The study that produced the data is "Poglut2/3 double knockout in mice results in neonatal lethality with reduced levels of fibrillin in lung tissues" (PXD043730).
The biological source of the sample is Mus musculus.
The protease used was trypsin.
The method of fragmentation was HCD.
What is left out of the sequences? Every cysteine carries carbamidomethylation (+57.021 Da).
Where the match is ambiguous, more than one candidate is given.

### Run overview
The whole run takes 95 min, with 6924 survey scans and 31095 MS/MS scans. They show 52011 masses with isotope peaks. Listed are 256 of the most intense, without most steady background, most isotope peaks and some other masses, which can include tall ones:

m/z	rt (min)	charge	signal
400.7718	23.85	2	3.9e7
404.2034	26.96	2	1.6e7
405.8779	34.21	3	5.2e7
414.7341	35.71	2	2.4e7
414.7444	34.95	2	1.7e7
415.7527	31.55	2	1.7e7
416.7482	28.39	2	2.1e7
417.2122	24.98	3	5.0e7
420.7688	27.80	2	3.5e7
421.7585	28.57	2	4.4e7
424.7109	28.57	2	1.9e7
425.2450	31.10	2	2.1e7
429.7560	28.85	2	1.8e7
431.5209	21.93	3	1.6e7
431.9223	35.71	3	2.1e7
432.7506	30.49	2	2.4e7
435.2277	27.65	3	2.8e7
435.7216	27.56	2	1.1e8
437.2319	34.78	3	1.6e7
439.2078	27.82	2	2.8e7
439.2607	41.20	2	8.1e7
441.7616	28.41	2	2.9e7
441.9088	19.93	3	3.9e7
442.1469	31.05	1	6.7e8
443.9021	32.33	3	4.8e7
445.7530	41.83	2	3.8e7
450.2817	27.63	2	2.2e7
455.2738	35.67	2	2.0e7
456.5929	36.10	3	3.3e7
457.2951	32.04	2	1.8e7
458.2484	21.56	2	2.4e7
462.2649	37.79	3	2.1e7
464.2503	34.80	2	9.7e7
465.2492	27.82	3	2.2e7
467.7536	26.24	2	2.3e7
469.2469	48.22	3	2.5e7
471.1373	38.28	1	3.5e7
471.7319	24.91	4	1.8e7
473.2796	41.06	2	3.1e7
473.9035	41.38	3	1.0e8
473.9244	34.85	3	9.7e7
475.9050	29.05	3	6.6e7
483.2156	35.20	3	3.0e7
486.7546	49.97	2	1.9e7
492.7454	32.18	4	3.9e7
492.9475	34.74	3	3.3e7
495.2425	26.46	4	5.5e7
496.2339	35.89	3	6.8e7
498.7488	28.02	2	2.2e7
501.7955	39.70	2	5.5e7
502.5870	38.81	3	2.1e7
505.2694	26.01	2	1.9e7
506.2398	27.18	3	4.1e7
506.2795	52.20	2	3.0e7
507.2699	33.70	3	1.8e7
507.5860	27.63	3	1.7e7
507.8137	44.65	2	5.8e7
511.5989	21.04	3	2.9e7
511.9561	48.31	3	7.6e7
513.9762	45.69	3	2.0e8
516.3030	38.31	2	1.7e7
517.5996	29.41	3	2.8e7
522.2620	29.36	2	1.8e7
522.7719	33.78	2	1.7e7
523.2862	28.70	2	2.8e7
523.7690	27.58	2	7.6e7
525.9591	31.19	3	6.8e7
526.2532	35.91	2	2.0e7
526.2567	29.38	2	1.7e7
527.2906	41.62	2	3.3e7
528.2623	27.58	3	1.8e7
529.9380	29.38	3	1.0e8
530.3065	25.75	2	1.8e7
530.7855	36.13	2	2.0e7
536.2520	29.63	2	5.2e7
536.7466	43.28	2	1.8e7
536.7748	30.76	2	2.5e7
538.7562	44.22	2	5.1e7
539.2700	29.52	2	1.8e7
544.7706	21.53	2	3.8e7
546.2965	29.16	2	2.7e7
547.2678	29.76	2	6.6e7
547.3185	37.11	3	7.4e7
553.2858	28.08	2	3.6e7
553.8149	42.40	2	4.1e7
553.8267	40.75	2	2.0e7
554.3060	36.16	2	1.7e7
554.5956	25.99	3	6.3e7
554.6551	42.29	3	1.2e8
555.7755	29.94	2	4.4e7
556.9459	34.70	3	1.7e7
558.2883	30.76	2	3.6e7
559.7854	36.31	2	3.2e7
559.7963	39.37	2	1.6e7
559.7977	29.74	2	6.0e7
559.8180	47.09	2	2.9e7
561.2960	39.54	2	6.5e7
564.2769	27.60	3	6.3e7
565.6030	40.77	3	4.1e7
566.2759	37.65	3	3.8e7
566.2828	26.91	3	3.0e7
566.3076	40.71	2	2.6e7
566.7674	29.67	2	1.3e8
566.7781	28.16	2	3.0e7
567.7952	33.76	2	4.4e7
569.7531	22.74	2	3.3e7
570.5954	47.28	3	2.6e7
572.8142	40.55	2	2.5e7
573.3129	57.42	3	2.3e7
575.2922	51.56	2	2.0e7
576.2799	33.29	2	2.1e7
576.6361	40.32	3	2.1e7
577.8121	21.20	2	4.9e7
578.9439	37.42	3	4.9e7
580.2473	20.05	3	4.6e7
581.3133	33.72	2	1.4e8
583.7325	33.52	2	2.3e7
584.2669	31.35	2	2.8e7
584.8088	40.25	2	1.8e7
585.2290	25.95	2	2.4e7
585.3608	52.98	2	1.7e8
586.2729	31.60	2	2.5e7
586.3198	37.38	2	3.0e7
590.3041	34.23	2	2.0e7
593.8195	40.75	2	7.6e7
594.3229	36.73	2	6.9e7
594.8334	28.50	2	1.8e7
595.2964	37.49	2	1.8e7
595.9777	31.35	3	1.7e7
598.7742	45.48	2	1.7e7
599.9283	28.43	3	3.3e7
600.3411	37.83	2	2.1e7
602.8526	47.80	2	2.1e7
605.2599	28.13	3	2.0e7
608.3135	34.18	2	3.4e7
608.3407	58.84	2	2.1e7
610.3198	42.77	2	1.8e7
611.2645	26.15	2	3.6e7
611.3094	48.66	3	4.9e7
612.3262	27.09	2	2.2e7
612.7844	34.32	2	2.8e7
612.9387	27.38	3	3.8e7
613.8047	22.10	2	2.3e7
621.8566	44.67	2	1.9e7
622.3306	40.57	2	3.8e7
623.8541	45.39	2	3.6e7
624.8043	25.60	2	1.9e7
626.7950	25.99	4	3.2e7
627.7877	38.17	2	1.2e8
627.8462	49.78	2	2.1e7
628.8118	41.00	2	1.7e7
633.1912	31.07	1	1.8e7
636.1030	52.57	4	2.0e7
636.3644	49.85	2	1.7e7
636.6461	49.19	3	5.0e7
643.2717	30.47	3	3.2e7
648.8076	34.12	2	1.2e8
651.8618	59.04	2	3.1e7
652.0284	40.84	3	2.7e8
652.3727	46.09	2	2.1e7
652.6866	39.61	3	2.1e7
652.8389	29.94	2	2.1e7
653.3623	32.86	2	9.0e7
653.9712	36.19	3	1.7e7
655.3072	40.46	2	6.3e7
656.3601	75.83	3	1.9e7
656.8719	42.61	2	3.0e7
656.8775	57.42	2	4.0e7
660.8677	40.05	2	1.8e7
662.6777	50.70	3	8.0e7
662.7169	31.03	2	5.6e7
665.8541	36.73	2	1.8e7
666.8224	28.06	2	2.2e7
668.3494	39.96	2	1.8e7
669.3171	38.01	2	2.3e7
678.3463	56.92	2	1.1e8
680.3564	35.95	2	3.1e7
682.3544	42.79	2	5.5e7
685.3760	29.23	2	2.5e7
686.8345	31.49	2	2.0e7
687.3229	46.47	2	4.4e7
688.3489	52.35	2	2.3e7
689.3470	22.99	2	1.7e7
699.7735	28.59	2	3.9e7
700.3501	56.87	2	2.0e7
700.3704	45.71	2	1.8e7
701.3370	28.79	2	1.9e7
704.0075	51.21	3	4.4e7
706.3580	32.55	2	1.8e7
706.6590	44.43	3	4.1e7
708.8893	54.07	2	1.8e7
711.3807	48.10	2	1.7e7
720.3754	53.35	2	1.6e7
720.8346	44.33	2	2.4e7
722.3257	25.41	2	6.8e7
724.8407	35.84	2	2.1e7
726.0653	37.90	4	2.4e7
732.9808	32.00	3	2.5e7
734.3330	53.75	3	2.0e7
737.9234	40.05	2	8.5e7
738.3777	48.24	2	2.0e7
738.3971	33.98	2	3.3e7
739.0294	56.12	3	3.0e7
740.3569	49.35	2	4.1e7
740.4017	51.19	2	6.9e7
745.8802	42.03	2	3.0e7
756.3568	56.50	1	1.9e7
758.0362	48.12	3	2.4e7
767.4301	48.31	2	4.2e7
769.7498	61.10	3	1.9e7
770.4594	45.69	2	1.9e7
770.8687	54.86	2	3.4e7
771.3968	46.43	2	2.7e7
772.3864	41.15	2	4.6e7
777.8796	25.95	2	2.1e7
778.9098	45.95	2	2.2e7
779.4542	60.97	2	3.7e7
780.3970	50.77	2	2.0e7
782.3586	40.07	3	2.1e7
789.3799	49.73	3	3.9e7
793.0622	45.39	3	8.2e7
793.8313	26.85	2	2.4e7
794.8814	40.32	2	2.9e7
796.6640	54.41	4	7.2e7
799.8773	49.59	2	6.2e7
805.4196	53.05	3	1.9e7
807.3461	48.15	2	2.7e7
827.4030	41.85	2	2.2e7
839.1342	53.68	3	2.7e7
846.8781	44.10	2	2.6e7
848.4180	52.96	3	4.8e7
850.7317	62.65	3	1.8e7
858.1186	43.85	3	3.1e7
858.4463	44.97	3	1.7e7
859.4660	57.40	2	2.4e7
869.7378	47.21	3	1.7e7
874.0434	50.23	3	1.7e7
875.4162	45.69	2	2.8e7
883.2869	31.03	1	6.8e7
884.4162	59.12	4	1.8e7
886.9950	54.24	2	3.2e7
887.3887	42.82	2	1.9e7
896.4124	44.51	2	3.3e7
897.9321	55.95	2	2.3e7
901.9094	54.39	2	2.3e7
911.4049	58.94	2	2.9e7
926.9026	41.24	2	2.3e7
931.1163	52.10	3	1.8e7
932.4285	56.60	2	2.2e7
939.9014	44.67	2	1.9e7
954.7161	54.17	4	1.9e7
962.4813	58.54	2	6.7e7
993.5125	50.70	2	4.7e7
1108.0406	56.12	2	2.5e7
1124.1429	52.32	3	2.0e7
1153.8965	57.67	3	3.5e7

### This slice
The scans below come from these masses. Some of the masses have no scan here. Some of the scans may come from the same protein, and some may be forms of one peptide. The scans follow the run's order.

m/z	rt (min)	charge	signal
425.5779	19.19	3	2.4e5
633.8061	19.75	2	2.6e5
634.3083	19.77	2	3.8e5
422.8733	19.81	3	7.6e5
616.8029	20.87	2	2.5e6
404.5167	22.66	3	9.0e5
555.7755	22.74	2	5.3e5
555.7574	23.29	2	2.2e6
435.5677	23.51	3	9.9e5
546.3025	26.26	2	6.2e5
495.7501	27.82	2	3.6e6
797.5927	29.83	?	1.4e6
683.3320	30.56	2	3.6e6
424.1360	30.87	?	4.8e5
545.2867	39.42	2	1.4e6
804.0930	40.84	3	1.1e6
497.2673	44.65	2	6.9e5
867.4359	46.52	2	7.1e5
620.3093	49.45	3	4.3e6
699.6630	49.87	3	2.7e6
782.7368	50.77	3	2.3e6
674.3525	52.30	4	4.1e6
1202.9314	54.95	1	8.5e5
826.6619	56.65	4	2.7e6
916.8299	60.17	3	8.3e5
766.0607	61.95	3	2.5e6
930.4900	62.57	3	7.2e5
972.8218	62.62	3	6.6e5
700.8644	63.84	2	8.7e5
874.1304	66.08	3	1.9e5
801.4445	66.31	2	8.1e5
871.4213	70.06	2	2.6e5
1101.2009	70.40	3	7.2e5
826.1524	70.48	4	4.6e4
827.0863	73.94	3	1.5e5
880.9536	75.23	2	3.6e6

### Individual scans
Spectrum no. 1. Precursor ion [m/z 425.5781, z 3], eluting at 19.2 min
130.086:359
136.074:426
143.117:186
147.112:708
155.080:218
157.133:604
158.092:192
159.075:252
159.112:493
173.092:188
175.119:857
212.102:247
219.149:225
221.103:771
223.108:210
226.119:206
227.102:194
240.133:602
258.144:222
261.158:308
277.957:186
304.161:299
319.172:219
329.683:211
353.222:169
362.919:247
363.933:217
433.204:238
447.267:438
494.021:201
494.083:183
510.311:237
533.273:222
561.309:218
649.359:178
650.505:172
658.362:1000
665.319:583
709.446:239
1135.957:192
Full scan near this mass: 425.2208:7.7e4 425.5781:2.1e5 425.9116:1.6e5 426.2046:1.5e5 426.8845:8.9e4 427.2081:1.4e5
Likeliest peptide: EKIFVPNKGSR
How sure: very strong, 99%
Close rivals: none in contention
Interpreted peaks:
158.092	y1-NH3
175.119	y1
240.133	b2-H2O
258.144	b2
319.172	y3
329.683	y6(2+)
353.222	b3-H2O
447.267	y4
561.309	y5
658.362	y6

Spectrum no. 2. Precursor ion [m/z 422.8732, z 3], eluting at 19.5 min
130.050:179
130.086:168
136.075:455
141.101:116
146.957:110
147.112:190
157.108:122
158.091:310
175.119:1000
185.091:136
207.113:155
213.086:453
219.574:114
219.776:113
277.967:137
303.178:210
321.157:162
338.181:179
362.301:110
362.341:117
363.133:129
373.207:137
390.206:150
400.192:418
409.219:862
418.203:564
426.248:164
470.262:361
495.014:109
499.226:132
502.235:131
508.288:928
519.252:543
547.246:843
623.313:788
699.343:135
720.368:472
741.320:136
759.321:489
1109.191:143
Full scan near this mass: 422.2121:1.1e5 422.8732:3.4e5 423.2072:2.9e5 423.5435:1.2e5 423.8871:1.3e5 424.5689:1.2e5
Likeliest peptide: RSSSEPDVAYR
How sure: very strong, 99%
Close rivals: none in contention
Interpreted peaks:
136.075	Imm-Y
157.108	y1-H2O
158.091	y1-NH3
175.119	y1
185.091	int PD-CO
213.086	int PD
303.178	a3
321.157	y2-NH3
338.181	y2
390.206	a4
400.192	b4-H2O
409.219	y3
418.203	b4
508.288	y4
519.252	a5
547.246	b5
623.313	y5
720.368	y6
741.320	b7-H2O
759.321	b7

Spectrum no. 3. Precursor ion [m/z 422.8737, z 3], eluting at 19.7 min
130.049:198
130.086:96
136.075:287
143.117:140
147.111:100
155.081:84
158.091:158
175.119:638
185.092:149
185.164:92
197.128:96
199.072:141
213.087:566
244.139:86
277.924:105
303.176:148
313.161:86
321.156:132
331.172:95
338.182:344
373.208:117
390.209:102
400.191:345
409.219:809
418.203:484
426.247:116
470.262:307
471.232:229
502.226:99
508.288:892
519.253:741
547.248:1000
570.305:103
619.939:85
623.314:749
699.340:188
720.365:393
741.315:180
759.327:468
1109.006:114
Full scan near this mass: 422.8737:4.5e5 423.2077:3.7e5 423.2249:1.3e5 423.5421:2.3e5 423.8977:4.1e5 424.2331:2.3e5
Same precursor as scan 2 and at about the same time. The peaks in common include scan 2's b5, b7, y1, y2, y3, y4, y5 and y6.
Likeliest peptide: RSSSEPDVAYR
How sure: very strong, 99%
Close rivals: none in contention
Interpreted peaks:
136.075	Imm-Y
158.091	y1-NH3
175.119	y1
185.092	int PD-CO
213.087	int PD
244.139	b2
303.176	a3
313.161	b3-H2O
321.156	y2-NH3
331.172	b3
338.182	y2
390.209	a4
400.191	b4-H2O
409.219	y3
418.203	b4
508.288	y4
519.253	a5
547.248	b5
623.314	y5
720.365	y6
741.315	b7-H2O
759.327	b7

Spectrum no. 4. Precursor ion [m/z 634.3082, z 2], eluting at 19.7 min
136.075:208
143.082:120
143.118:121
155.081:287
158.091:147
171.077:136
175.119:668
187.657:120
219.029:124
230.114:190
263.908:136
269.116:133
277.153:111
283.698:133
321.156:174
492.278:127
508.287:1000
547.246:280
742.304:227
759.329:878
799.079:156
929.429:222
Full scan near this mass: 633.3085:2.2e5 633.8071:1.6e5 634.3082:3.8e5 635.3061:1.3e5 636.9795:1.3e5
Likeliest peptide: RSSSEPDVAYR selected as M+1
How sure: moderate, 80%
Close rivals: none in contention
Interpreted peaks:
136.075	Imm-Y
158.091	y1-NH3
175.119	y1
321.156	y2-NH3
508.287	y4
547.246	b5
742.304	b7-NH3
759.329	b7
929.429	b9

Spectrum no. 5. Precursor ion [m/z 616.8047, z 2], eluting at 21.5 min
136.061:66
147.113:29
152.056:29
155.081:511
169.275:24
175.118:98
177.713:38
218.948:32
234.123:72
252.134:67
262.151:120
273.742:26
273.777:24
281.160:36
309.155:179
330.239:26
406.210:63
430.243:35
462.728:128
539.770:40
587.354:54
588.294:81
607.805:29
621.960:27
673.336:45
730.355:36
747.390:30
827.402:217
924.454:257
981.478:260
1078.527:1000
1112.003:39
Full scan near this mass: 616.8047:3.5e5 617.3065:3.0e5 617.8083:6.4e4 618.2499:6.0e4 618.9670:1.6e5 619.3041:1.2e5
Likeliest peptide: GPPGPPGPQGESR
How sure: very strong, 99%
Close rivals: none in contention
Interpreted peaks:
155.081	b2
175.118	y1
234.123	b3-H2O
252.134	b3
262.151	y2
281.160	a4
309.155	b4
406.210	b5
462.728	y9(2+)
539.770	y11(2+)
588.294	y12(2+)
607.805	precursor-H2O(2+)
673.336	y6
730.355	y7
827.402	y8
924.454	y9
981.478	y10
1078.527	y11

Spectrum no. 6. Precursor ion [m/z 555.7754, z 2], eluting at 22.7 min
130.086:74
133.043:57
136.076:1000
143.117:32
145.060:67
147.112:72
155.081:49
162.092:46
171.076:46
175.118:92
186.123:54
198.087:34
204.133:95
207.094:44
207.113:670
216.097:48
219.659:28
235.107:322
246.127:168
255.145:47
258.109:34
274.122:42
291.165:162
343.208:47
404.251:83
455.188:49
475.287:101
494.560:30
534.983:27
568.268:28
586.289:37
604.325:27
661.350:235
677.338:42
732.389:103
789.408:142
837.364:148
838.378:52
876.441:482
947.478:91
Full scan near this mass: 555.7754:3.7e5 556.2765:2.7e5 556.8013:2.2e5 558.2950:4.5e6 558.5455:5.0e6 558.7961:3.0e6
Likeliest peptide: YASGAGEALSGK
How sure: very strong, 99%
Close rivals: none in contention
Interpreted peaks:
130.086	y1-NH3
136.076	Imm-Y
145.060	int SG
147.112	y1
186.123	y2-H2O
198.087	int ASG-H2O
204.133	y2
207.113	a2
216.097	int ASG
235.107	b2
258.109	int AGE
291.165	y3
404.251	y4
475.287	y5
604.325	y6
661.350	y7
732.389	y8
789.408	y9
876.441	y10
947.478	y11

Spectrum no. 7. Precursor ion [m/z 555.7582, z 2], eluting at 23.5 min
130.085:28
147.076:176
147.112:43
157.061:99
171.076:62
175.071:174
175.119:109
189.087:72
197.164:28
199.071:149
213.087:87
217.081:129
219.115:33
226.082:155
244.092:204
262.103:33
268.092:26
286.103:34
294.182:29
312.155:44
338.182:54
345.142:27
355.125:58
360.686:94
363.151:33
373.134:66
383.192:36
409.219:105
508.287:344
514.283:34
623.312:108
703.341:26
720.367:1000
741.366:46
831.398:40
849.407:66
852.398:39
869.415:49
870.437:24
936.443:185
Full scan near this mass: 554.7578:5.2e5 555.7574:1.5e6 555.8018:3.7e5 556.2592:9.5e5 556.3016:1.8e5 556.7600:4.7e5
Compared with scan 2, this peptide measures about 156.10 Da lighter. The peaks in common include that scan's y1, y2, y3, y4, y5 and y6. Moved by the same mass: that scan's b4 to 262.103 (b3 here).
Likeliest peptide: SSSEPDVAYR
How sure: very strong, 99%
Close rivals: none in contention
Interpreted peaks:
147.076	a2
157.061	b2-H2O
175.071	b2
175.119	y1
189.087	int SE-CO
199.071	int SE-H2O
213.087	int PD
217.081	int SE
244.092	b3-H2O
262.103	b3
312.155	int PDV
338.182	y2
360.686	y6(2+)
373.134	b4-H2O
383.192	int PDVA
409.219	y3
508.287	y4
623.312	y5
703.341	y6-NH3
720.367	y6
831.398	y7-H2O
849.407	y7
936.443	y8

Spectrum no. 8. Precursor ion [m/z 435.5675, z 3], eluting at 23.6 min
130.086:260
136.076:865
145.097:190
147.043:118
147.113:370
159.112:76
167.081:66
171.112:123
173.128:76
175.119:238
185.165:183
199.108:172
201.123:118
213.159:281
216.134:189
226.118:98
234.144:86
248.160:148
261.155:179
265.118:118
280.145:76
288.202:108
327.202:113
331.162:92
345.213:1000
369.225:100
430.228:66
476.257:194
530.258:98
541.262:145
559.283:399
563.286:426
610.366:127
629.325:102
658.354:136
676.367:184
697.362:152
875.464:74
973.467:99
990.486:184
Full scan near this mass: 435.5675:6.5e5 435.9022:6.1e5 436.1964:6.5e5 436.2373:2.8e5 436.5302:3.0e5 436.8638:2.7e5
Likeliest peptide: VSKDAQLSMPTK
How sure: very strong, 99%
Close rivals: none in contention
Interpreted peaks:
130.086	y1-NH3
147.113	y1
159.112	a2
171.112	int PT-CO
173.128	int LS-CO
199.108	int PT
201.123	int LS
216.134	int SK
248.160	y2
327.202	y3-H2O
331.162	int SKD
345.213	y3
430.228	b4
476.257	y4
563.286	y5
629.325	b6
658.354	y6-H2O
676.367	y6
875.464	y8
973.467	y9-NH3
990.486	y9

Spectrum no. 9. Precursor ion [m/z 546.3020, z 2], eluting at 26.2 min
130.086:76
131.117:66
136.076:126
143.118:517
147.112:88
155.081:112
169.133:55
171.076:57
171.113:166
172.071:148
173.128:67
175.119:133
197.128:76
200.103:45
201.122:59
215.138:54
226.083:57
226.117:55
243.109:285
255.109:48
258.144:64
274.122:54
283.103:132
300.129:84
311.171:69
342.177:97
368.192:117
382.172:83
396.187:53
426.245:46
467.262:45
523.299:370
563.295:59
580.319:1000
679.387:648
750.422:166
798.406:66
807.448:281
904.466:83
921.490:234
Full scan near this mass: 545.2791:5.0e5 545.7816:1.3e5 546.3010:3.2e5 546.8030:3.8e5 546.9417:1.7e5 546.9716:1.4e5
Likeliest peptide: GINGAVGPPGPR
How sure: very strong, 99%
Close rivals: none in contention
Interpreted peaks:
143.118	a2
155.081	int GP
171.113	b2
172.071	int NG
175.119	y1
243.109	int NGA
342.177	b4
396.187	b5-NH3
426.245	y4
523.299	y5
563.295	y6-NH3
580.319	y6
679.387	y7
750.422	y8
807.448	y9
904.466	y10-NH3
921.490	y10

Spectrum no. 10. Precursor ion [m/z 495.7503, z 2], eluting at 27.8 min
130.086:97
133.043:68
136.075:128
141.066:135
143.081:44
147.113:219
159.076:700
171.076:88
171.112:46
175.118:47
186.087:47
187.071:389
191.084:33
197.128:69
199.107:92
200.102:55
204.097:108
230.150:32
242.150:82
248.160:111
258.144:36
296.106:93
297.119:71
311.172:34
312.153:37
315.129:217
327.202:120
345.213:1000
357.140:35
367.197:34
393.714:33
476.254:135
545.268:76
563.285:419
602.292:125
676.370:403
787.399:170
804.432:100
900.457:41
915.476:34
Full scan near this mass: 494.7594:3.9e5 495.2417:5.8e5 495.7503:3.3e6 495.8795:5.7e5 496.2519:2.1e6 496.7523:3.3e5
Compared with scan 8, this peptide measures about 314.19 Da lighter. The peaks in common include that scan's y1, y2, y3, y4, y5 and y6. Moved by the same mass: that scan's b6 to 315.129 (b3 here).
Likeliest peptide: DAQLSMPTK
How sure: very strong, 99%
Close rivals: none in contention
Interpreted peaks:
130.086	y1-NH3
147.113	y1
159.076	a2
171.112	int PT-CO
187.071	b2
199.107	int PT
200.102	int AQ
230.150	y2-H2O
242.150	int QL
248.160	y2
297.119	b3-H2O
315.129	b3
327.202	y3-H2O
345.213	y3
393.714	y7-H2O(2+)
476.254	y4
563.285	y5
676.370	y6
787.399	y7-NH3
804.432	y7

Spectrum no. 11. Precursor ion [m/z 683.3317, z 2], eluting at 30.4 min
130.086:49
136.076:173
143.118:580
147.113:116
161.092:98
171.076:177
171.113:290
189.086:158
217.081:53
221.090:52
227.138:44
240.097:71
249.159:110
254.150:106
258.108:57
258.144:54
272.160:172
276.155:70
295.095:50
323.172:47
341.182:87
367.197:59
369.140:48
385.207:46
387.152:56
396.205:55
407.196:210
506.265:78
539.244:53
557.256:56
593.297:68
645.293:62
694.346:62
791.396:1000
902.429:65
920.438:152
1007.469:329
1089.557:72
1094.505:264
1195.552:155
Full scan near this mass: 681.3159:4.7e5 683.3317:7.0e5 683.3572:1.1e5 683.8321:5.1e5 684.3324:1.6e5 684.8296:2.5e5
Likeliest peptide: GLTSSEPTSVMEK
How sure: very strong, 99%
Close rivals: none in contention
Interpreted peaks:
130.086	y1-NH3
143.118	a2
147.113	y1
161.092	int TS-CO
171.076	int TS-H2O
171.113	b2
189.086	int TS
217.081	int SE
254.150	b3-H2O
258.144	y2-H2O
272.160	b3
276.155	y2
341.182	b4-H2O
385.207	int PTSV
396.205	y7(2+)
407.196	y3
506.265	y4
539.244	y10-NH3(2+)
557.256	b6-H2O
593.297	y5
645.293	int PTSVME
694.346	y6
791.396	y7
902.429	y8-H2O
920.438	y8
1007.469	y9
1094.505	y10
1195.552	y11

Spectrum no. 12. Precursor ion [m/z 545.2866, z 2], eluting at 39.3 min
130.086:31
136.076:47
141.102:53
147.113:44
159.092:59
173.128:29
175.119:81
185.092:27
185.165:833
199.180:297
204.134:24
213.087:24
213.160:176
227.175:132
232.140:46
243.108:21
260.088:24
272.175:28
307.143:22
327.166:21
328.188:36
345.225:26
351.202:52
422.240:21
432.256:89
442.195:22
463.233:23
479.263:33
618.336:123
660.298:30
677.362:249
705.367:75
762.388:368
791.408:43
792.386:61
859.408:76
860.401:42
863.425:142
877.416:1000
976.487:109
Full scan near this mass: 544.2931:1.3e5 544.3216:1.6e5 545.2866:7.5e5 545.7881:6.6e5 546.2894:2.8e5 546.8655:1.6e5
Likeliest peptide: LVDGSWSIGR
How sure: very strong, 99%
Close rivals: none in contention
Interpreted peaks:
159.092	Imm-W
175.119	y1
185.165	a2
213.160	b2
232.140	y2
260.088	int DGS
328.188	b3
345.225	y3
432.256	y4
618.336	y5
705.367	y6
762.388	y7
859.408	y8-H2O
877.416	y8
976.487	y9

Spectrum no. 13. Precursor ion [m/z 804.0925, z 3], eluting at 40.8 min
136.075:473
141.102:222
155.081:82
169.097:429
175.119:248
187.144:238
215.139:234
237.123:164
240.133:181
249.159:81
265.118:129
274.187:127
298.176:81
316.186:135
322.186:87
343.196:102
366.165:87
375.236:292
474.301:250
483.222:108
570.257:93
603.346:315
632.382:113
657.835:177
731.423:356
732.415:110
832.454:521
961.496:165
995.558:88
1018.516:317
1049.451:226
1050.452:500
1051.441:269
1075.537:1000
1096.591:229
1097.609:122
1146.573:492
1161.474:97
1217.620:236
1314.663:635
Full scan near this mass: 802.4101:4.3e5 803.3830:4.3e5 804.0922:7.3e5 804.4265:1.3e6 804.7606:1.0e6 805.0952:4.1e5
Likeliest peptide: VKQYLVTYTPAAGGETQEVTVR
How sure: very strong, 99%
Close rivals: none in contention
Interpreted peaks:
136.075	Imm-Y
141.102	int PA-CO
169.097	int PA
175.119	y1
237.123	int TY-CO
240.133	int PAA
265.118	int TY
274.187	y2
366.165	int TYT
375.236	y3
474.301	y4
483.222	int PAAGGE
603.346	y5
632.382	b5
657.835	y13(2+)
832.454	y7
961.496	y8
995.558	b8
1018.516	y9
1075.537	y10
1096.591	b9
1146.573	y11
1217.620	y12
1314.663	y13

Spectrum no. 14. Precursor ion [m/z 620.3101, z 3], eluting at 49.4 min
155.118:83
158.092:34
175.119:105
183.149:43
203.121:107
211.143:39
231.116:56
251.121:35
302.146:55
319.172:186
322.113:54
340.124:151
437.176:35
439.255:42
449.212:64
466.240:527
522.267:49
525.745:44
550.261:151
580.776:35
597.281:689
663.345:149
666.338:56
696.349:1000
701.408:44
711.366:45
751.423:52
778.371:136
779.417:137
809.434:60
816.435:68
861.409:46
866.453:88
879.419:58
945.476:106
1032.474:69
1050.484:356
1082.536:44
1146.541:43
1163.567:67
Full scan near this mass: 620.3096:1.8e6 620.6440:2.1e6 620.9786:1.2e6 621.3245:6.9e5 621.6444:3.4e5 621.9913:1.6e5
Likeliest peptide: SDHPIIDTNGIVMFGSR
How sure: very strong, 99%
Close rivals: none in contention
Interpreted peaks:
158.092	y1-NH3
175.119	y1
183.149	int PI-CO
203.121	int VM-CO
211.143	int PI
231.116	int VM
302.146	y3-NH3
319.172	y3
322.113	b3-H2O
340.124	b3
437.176	b4
439.255	int PIID
449.212	y4-NH3
466.240	y4
522.267	a5
525.745	b10(2+)
550.261	b5
597.281	y5
663.345	b6
696.349	y6
778.371	b7
809.434	y7
861.409	b8-H2O
866.453	y8
879.419	b8
1032.474	b10-H2O
1050.484	b10
1146.541	b11-NH3
1163.567	b11
Probably mixed in: RFNTFIHEDIWNIR (3+), giving b5 666.338, y5 701.408, b6 779.417, y6 816.435, y7 945.476, y8 1082.536

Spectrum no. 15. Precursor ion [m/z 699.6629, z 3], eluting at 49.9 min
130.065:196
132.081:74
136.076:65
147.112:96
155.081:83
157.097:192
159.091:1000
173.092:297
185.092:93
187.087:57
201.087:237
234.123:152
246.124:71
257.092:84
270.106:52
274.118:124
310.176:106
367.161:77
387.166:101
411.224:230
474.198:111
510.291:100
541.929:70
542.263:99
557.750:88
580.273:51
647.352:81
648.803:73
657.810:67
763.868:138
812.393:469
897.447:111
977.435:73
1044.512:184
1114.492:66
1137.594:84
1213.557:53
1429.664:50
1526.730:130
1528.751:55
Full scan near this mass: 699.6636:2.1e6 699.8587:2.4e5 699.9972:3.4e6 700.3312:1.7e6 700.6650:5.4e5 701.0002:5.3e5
Likeliest peptide: AEWSPPGDNVFSYHVTYK
How sure: very strong, 99%
Close rivals: none in contention
Interpreted peaks:
136.076	Imm-Y
147.112	y1
155.081	int PG
157.097	int SP-CO
159.091	Imm-W
173.092	a2
185.092	int SP
201.087	b2
246.124	int WS-CO
270.106	int PGD
274.118	int WS
310.176	y2
367.161	int PPGD
387.166	b3
411.224	y3
474.198	b4
510.291	y4
580.273	int PPGDNV
647.352	y5
763.868	y13(2+)
812.393	y14(2+)
897.447	y7
1044.512	y8
1429.664	y12
1526.730	y13

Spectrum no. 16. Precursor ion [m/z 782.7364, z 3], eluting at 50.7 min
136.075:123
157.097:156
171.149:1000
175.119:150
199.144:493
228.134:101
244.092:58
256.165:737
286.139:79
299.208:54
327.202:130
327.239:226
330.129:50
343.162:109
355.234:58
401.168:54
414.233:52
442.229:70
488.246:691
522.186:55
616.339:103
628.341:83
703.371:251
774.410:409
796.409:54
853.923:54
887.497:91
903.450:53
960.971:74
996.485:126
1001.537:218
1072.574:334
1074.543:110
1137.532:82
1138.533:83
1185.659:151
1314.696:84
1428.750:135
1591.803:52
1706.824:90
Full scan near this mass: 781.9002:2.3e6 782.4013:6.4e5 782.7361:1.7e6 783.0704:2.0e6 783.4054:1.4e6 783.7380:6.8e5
Likeliest peptide: VVGVADVDYNELANIASKPSER
How sure: very strong, 99%
Close rivals: none in contention
Interpreted peaks:
136.075	Imm-Y
157.097	int VG
171.149	a2
175.119	y1
199.144	b2
228.134	int NI
244.092	int NE
256.165	b3
286.139	int VAD
327.202	int VGVA
327.239	a4
330.129	int DVD
343.162	int GVAD
355.234	b4
401.168	int ADVD
442.229	int KPSE
488.246	y4
522.186	int DYNE
616.339	y5
703.371	y6
774.410	y7
796.409	y14(2+)
853.923	y15(2+)
887.497	y8
903.450	y16(2+)
960.971	y17(2+)
996.485	y18(2+)
1001.537	y9
1072.574	y10
1074.543	y20(2+)
1185.659	y11
1314.696	y12
1428.750	y13
1591.803	y14
1706.824	y15

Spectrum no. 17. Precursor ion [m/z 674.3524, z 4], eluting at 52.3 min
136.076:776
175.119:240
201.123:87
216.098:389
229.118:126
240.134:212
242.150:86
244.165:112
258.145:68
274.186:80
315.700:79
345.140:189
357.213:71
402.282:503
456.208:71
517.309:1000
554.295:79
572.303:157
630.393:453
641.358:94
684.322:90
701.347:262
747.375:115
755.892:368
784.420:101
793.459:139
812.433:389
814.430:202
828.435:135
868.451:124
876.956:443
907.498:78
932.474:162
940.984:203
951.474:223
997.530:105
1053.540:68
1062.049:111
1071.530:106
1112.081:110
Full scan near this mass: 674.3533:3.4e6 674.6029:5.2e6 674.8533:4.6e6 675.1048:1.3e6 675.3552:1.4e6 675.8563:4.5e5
Likeliest peptide: unidentified

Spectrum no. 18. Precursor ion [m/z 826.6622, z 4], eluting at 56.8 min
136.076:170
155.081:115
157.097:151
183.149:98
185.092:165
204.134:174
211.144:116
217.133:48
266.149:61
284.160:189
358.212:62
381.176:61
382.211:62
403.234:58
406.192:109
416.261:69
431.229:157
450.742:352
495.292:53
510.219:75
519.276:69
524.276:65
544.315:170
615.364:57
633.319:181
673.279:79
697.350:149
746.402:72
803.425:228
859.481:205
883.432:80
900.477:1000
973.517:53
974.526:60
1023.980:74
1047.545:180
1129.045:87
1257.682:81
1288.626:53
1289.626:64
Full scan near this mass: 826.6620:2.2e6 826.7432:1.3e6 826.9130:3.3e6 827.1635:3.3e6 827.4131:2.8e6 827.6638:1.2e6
Likeliest peptide: SPVFLYEDHTGKPGPEEYPLFPGINLSDGK
How sure: strong, 90%
Close rivals: none in contention
Interpreted peaks:
136.076	Imm-Y
155.081	int PG
157.097	a2
183.149	int PL-CO
185.092	b2
204.134	y2
211.144	int PL
266.149	b3-H2O
284.160	b3
358.212	int PLF
381.176	int PGPE
403.234	a4
406.192	y4
431.229	b4
450.742	y9(2+)
495.292	int PGINL
510.219	int PGPEE
519.276	y5
524.276	y10(2+)
544.315	b5
633.319	y6
673.279	int PGPEEY
746.402	y7
803.425	y8
900.477	y9
1023.980	b18(2+)
1047.545	y10
1129.045	b20(2+)
1257.682	y12

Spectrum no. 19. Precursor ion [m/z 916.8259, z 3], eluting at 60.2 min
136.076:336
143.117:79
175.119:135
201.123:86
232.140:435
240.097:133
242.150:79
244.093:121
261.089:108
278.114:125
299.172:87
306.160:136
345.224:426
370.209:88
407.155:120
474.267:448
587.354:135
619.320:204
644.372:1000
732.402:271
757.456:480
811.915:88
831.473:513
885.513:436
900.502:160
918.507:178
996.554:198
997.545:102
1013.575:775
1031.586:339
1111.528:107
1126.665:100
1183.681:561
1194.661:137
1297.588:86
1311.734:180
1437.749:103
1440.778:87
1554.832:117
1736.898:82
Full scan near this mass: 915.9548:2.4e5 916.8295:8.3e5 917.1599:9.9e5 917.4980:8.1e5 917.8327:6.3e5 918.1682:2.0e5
Likeliest peptide: KGSQAFLVSIYNEQGIQQLGLELGR
How sure: very strong, 99%
Close rivals: none in contention
Interpreted peaks:
136.076	Imm-Y
175.119	y1
201.123	int SI
232.140	y2
242.150	int IQ
244.093	int NE
278.114	int YN
299.172	int QGI
345.224	y3
370.209	int IQQ
407.155	int YNE
474.267	y4
587.354	y5
619.320	b6
644.372	y6
732.402	b7
757.456	y7
811.915	b15(2+)
831.473	b8
885.513	y8
900.502	b9-H2O
918.507	b9
996.554	y9-NH3
1013.575	y9
1031.586	b10
1126.665	y10
1183.681	y11
1194.661	b11
1311.734	y12
1437.749	b13
1440.778	y13
1554.832	y14

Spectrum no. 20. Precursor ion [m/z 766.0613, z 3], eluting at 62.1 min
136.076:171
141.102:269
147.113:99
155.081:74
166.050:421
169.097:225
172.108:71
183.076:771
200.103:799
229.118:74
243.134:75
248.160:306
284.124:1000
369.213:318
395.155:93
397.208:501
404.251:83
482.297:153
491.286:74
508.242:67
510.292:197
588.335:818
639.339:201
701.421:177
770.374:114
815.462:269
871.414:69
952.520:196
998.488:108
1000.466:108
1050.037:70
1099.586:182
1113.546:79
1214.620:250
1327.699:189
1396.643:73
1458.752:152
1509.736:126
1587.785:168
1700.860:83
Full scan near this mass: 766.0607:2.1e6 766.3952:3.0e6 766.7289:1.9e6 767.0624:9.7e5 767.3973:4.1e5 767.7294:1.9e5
Likeliest peptide: AQPADLLEMLDFHNLPSGVTK
How sure: very strong, 99%
Close rivals: none in contention
Interpreted peaks:
141.102	int PA-CO
147.113	y1
169.097	int PA
172.108	a2
183.076	b2-NH3
200.103	b2
229.118	int DL
243.134	int LE
248.160	y2
284.124	int PAD
397.208	int PADL
404.251	y4
491.286	y5
510.292	int PADLL
588.335	y6
639.339	int PADLLE
701.421	y7
815.462	y8
952.520	y9
1099.586	y10
1214.620	y11
1327.699	y12
1458.752	y13
1587.785	y14
1700.860	y15

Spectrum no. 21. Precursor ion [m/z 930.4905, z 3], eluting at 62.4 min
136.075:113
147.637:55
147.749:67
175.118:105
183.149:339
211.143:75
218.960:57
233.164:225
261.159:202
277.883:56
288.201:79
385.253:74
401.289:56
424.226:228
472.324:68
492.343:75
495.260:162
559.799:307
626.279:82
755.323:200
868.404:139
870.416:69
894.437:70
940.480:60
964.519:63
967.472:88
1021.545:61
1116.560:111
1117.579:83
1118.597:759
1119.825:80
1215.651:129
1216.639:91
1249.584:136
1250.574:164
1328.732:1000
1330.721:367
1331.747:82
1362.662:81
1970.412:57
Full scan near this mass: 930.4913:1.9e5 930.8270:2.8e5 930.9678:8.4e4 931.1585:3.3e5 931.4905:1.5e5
Likeliest peptide: LFYAPTSGGPEELVPIPGNTNYAILR
How sure: very strong, 99%
Close rivals: none in contention
Interpreted peaks:
136.075	Imm-Y
175.118	y1
183.149	int PI-CO
211.143	int PI
233.164	a2
261.159	b2
288.201	y2
401.289	y3
424.226	b3
472.324	y4
495.260	b4
559.799	y10(2+)
894.437	b9
964.519	y8
1021.545	y9
1118.597	y10
1249.584	b12
1328.732	y12
1362.662	b13

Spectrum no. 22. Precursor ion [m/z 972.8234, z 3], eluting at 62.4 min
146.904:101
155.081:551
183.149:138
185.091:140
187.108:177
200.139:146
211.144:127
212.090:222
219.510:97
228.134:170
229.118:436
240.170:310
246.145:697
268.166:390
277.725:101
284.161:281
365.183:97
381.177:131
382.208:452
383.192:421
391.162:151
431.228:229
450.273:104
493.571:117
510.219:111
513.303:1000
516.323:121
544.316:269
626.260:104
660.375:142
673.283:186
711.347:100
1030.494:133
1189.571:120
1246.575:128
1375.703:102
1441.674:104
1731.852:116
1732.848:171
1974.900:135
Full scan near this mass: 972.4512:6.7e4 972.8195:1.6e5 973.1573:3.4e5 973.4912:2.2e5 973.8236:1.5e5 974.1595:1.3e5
Compared with scan 18, this peptide measures about 387.17 Da lighter. Recurring here: scan 18's b2, b3, b4 and b5. Shifted by that mass: scan 18's y6 to 246.145 (y2 here), y9 to 513.303 (y5 here), y10 to 660.375 (y6 here).
Likeliest peptide: SPVFLYEDHTGKPGPEEYPLFPGINL
How sure: strong, 90%
Close rivals: none in contention
Interpreted peaks:
185.091	b2
228.134	y2-H2O
229.118	y2-NH3
246.145	y2
268.166	int PGI
284.161	b3
381.177	int PGPE
382.208	int PGIN
431.228	b4
510.219	int PGPEE
513.303	y5
544.316	b5
660.375	y6
673.283	int PGPEEY
1246.575	b11

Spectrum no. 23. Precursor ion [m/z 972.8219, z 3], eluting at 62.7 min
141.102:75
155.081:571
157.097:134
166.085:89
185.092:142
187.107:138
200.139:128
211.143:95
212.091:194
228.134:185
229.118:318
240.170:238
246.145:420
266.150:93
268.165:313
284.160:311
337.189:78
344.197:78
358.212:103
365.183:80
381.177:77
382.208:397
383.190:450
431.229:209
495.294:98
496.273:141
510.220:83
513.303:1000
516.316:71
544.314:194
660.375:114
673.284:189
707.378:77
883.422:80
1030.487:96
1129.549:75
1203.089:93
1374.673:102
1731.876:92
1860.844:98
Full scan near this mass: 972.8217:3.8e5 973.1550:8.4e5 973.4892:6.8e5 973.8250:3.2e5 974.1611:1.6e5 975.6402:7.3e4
Same precursor as scan 22 and at about the same time. The peaks in common include scan 22's b2, b3, b4, b5, y2, y5 and y6.
Likeliest peptide: SPVFLYEDHTGKPGPEEYPLFPGINL
How sure: strong, 90%
Close rivals: none in contention
Interpreted peaks:
155.081	int PG
157.097	a2
185.092	b2
211.143	int PL
228.134	y2-H2O
229.118	y2-NH3
246.145	y2
266.150	b3-H2O
268.165	int PGI
284.160	b3
344.197	int PVF
358.212	int PLF
381.177	int PGPE
382.208	int PGIN
431.229	b4
496.273	y5-NH3
510.220	int PGPEE
513.303	y5
516.316	a5
544.314	b5
660.375	y6
673.284	int PGPEEY
707.378	b6
1374.673	b12

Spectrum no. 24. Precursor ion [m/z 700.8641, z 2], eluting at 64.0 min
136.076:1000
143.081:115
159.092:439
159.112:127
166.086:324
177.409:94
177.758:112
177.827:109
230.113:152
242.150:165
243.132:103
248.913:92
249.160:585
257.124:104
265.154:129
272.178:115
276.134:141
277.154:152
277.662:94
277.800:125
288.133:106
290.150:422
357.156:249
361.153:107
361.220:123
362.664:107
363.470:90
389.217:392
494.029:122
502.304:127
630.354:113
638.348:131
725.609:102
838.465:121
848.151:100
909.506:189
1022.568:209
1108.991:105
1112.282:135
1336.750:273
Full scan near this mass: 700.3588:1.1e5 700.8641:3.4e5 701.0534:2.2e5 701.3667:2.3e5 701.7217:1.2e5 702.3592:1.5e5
Likeliest peptide: AAFVIQQSGFSVF
How sure: very strong, 99%
Close rivals: none in contention
Interpreted peaks:
143.081	b2
166.086	y1
265.154	y2
290.150	b3
361.220	a4
389.217	b4
502.304	b5
630.354	b6

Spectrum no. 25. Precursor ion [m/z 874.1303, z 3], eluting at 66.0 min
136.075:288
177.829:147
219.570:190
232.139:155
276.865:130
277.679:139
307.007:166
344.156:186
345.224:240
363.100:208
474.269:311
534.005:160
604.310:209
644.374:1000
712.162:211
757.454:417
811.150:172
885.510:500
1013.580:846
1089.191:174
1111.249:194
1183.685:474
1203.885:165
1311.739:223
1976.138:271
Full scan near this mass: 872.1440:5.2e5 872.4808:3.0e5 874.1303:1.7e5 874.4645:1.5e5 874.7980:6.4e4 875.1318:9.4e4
Compared with scan 19, this peptide measures about 128.09 Da lighter. The peaks in common include scan 19's y3, y4, y6, y7, y8, y9, y11 and y12. Shifted by that mass: scan 19's b7 to 604.310 (b6 here).
Likeliest peptide: GSQAFLVSIYNEQGIQQLGLELGR
How sure: strong, 90%
Close rivals: none in contention
Interpreted peaks:
136.075	Imm-Y
232.139	y2
344.156	b4
345.224	y3
474.269	y4
604.310	b6
644.374	y6
757.454	y7
885.510	y8
1013.580	y9
1183.685	y11
1311.739	y12

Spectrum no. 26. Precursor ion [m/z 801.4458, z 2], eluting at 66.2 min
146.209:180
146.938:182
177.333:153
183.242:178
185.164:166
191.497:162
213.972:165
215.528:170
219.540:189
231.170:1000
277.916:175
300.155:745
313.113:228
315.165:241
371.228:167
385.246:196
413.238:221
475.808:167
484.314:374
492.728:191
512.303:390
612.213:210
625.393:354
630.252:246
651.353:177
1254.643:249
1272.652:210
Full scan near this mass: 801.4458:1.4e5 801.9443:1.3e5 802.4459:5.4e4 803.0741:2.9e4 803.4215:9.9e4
Likeliest peptide: LGELVLGPYDNTVVL
How sure: strong, 90%
Close rivals: none in contention
Interpreted peaks:
231.170	y2
300.155	b3
315.165	int NTV
385.246	a4
413.238	b4
484.314	a5
512.303	b5
625.393	b6
1254.643	b12-H2O
1272.652	b12

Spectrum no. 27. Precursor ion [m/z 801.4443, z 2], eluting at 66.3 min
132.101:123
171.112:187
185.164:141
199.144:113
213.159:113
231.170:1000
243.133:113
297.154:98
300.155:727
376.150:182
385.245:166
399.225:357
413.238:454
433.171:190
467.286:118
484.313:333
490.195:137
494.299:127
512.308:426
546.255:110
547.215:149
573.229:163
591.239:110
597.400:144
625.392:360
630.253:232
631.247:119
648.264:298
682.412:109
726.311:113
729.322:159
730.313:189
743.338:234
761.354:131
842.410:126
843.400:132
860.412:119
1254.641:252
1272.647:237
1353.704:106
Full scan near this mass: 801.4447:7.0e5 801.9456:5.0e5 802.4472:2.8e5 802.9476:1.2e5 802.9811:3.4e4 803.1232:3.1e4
Same precursor as scan 26 and at about the same time. Shared peaks include scan 26's b3, b4, b5, b6, b12 and y2.
Likeliest peptide: LGELVLGPYDNTVVL
How sure: very strong, 99%
Close rivals: none in contention
Interpreted peaks:
132.101	y1
171.112	b2
199.144	int VV
213.159	y2-H2O
231.170	y2
243.133	int EL
300.155	b3
376.150	int PYD
385.245	a4
399.225	int GELV
413.238	b4
433.171	int GPYD
484.313	a5
490.195	int PYDN
494.299	b5-H2O
512.308	b5
591.239	int PYDNT
597.400	a6
625.392	b6
682.412	b7
1254.641	b12-H2O
1272.647	b12
1353.704	b13-H2O

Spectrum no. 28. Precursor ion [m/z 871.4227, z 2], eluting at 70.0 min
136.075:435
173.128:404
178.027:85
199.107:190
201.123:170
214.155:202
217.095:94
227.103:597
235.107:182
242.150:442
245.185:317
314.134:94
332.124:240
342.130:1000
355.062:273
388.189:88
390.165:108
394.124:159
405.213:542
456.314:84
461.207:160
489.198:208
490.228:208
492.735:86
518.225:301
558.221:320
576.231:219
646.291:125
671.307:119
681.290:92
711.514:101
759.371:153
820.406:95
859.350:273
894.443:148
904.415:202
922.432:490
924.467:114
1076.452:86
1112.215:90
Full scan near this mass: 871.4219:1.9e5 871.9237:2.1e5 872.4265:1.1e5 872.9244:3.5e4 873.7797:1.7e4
Likeliest peptide: QLYPESGFPEDFSIL
How sure: moderate, 70%
Close rivals: none in contention
Interpreted peaks:
136.075	Imm-Y
214.155	a2
242.150	b2
245.185	y2
314.134	int PES
342.130	int PED
388.189	b3-NH3
390.165	int YPE
405.213	b3
489.198	int FPED
518.225	int PESGF
576.231	int PEDFS
820.406	y7
904.415	b8-H2O
922.432	b8

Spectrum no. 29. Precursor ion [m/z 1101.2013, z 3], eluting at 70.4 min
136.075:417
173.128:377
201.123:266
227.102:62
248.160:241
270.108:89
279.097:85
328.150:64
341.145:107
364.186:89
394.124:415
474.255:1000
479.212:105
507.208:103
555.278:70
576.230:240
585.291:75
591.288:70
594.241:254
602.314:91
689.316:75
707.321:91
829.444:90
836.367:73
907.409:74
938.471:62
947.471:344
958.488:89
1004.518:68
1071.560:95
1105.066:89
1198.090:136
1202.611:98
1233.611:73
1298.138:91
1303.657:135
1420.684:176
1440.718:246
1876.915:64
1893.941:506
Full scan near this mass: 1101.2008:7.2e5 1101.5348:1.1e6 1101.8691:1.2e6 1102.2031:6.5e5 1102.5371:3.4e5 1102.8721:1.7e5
Likeliest peptide: SLYDDIEAGETTLPGDAIHTMIENLQPETK
How sure: very strong, 99%
Close rivals: none in contention
Interpreted peaks:
136.075	Imm-Y
173.128	a2
201.123	b2
227.102	int PE
248.160	y2
270.108	int PGD
279.097	int YD
328.150	int PET
341.145	int PGDA
364.186	b3
394.124	int YDD
474.255	y4
479.212	b4
507.208	int LYDD
576.230	b5-H2O
585.291	y5-NH3
591.288	int PGDAIH
594.241	b5
602.314	y5
689.316	b6-H2O
707.321	b6
829.444	y7
836.367	b7
907.409	b8
938.471	y17-H2O(2+)
947.471	y17(2+)
958.488	y8
1071.560	y9
1105.066	y20(2+)
1198.090	y22(2+)
1202.611	y10
1233.611	y23(2+)
1298.138	y24(2+)
1303.657	y11
1440.718	y12
1876.915	y17-NH3
1893.941	y17

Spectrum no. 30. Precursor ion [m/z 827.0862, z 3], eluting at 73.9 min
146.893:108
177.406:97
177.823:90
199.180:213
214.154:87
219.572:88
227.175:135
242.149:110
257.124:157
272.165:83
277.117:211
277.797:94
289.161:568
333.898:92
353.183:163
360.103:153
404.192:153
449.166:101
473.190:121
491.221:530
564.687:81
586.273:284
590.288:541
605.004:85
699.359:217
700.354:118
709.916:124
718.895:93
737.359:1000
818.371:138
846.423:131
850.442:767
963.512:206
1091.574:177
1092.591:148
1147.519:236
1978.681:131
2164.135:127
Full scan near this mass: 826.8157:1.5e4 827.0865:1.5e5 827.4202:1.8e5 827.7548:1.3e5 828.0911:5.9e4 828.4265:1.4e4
Likeliest peptide: ILDDEIFEGDIQQLLFVSDNR
How sure: very strong, 99%
Close rivals: none in contention
Interpreted peaks:
199.180	a2
214.154	int IQ-CO
227.175	b2
242.149	int IQ
257.124	int QQ
277.117	int FE
289.161	y2
360.103	int DDE
404.192	y3
449.166	int FEGD
473.190	int LDDE
491.221	y4
586.273	b5
590.288	y5
699.359	b6
737.359	y6
846.423	b7
850.442	y7
963.512	y8
1091.574	y9
1147.519	b10

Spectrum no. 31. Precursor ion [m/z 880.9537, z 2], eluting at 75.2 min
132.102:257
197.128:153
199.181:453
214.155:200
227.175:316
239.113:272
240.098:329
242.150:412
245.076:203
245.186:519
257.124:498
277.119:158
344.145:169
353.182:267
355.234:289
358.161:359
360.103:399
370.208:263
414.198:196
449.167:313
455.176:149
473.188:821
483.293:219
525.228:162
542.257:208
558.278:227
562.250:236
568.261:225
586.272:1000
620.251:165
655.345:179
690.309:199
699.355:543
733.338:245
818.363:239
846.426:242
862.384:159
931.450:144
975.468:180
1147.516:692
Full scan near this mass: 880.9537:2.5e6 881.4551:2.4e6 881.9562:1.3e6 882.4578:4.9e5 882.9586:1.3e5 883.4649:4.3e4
Against scan 30, this peptide measures about 718.34 Da lighter. Shared peaks include scan 30's b2, b5, b6, b7 and b10. Moved by the same mass: that scan's y7 to 132.102 (y1 here).
Likeliest peptide: ILDDEIFEGDIQQLL
How sure: very strong, 99%
Close rivals: none in contention
Interpreted peaks:
132.102	y1
199.181	a2
227.175	b2
245.186	y2
344.145	int LDD
355.234	y3-H2O
358.161	int DEI
360.103	int DDE
370.208	int IQQ
414.198	int GDIQ
449.167	int FEGD
473.188	int LDDE
483.293	y4-H2O
558.278	a5
568.261	b5-H2O
586.272	b5
699.355	b6
846.426	b7
975.468	b8
1147.516	b10

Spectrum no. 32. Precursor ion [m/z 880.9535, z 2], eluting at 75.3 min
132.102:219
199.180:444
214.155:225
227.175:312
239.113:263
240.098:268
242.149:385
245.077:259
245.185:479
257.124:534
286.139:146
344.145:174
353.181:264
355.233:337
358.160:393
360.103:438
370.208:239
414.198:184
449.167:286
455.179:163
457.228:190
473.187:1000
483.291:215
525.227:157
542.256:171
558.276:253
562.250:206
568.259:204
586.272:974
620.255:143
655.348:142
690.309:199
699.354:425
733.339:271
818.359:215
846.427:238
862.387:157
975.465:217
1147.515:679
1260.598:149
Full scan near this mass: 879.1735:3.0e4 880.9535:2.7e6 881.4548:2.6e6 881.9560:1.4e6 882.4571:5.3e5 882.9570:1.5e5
Same precursor as scan 31 and at about the same time. Recurring here: scan 31's b2, b5, b6, b7, b8, b10, y1 and y2.
Likeliest peptide: ILDDEIFEGDIQQLL
How sure: very strong, 99%
Close rivals: none in contention
Interpreted peaks:
132.102	y1
199.180	a2
227.175	b2
245.185	y2
286.139	int GDI
344.145	int LDD
355.233	y3-H2O
358.160	int DEI
360.103	int DDE
370.208	int IQQ
414.198	int GDIQ
449.167	int FEGD
457.228	b4
473.187	int LDDE
483.291	y4-H2O
558.276	a5
568.259	b5-H2O
586.272	b5
699.354	b6
846.427	b7
975.465	b8
1147.515	b10
1260.598	b11

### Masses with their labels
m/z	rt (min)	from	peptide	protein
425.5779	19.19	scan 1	EKIFVPNKGSR	Col12a1
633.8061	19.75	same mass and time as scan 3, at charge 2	RSSSEPDVAYR	Col5a1
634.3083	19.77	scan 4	RSSSEPDVAYR selected as M+1 (uncertain)	Col5a1, if the peptide is right
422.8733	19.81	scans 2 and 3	RSSSEPDVAYR	Col5a1
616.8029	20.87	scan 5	GPPGPPGPQGESR	Col12a1
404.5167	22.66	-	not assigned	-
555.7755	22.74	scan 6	YASGAGEALSGK	Col12a1
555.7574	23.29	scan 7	SSSEPDVAYR	Col5a1
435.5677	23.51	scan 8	VSKDAQLSMPTK	Col5a1
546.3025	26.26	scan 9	GINGAVGPPGPR	Col12a1
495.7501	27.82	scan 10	DAQLSMPTK	Col5a1
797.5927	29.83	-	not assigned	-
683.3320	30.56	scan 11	GLTSSEPTSVMEK	Col12a1
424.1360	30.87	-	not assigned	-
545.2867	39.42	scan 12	LVDGSWSIGR	Col12a1 (or a close relative)
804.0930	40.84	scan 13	VKQYLVTYTPAAGGETQEVTVR	Col12a1
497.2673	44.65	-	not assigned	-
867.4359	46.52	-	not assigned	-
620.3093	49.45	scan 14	SDHPIIDTNGIVMFGSR	Col5a1
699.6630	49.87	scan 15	AEWSPPGDNVFSYHVTYK	Col12a1
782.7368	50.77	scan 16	VVGVADVDYNELANIASKPSER	Col12a1
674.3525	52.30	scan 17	not assigned	-
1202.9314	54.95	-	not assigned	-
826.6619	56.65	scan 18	SPVFLYEDHTGKPGPEEYPLFPGINLSDGK	Col5a1
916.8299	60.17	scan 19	KGSQAFLVSIYNEQGIQQLGLELGR	Col5a1
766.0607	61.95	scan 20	AQPADLLEMLDFHNLPSGVTK	Col5a1
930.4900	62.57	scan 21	LFYAPTSGGPEELVPIPGNTNYAILR	Col12a1
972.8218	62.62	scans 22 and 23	SPVFLYEDHTGKPGPEEYPLFPGINL	Col5a1
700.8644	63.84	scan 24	AAFVIQQSGFSVF	Col12a1
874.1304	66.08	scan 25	GSQAFLVSIYNEQGIQQLGLELGR	Col5a1
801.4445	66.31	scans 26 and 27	LGELVLGPYDNTVVL	Col12a1
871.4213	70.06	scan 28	QLYPESGFPEDFSIL (uncertain)	Col5a1, if the peptide is right
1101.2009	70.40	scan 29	SLYDDIEAGETTLPGDAIHTMIENLQPETK	Col12a1
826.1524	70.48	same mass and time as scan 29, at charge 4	SLYDDIEAGETTLPGDAIHTMIENLQPETK	Col12a1
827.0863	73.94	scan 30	ILDDEIFEGDIQQLLFVSDNR	Col5a1
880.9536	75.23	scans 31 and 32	ILDDEIFEGDIQQLL	Col5a1

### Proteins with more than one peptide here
- Scans 1, 5, 6, 9, 11, 12, 13, 15, 16, 21, 24, 26, 27 and 29: 13 peptides of Collagen alpha-1(XII) chain (Col12a1, Q60847). These scans cover residues 409-421, 528-538, 650-667, 841-862, 887-898, 941-970, 1130-1144, 1203-1212, 1878-1903, 2446-2480, 2770-2781 and 3000-3012 of its 3120 residues. 1 of the peptides could also come from a close relative.
- Scans 2, 3, 7, 8, 10, 14, 18, 19, 20, 22, 23, 25, 30, 31 and 32: 12 peptides of Collagen alpha-1(V) chain (Col5a1, O88207). These scans cover residues 37-57, 66-88, 110-164 and 194-231 of its 1838 residues. Scans 4 and 28 may belong here too.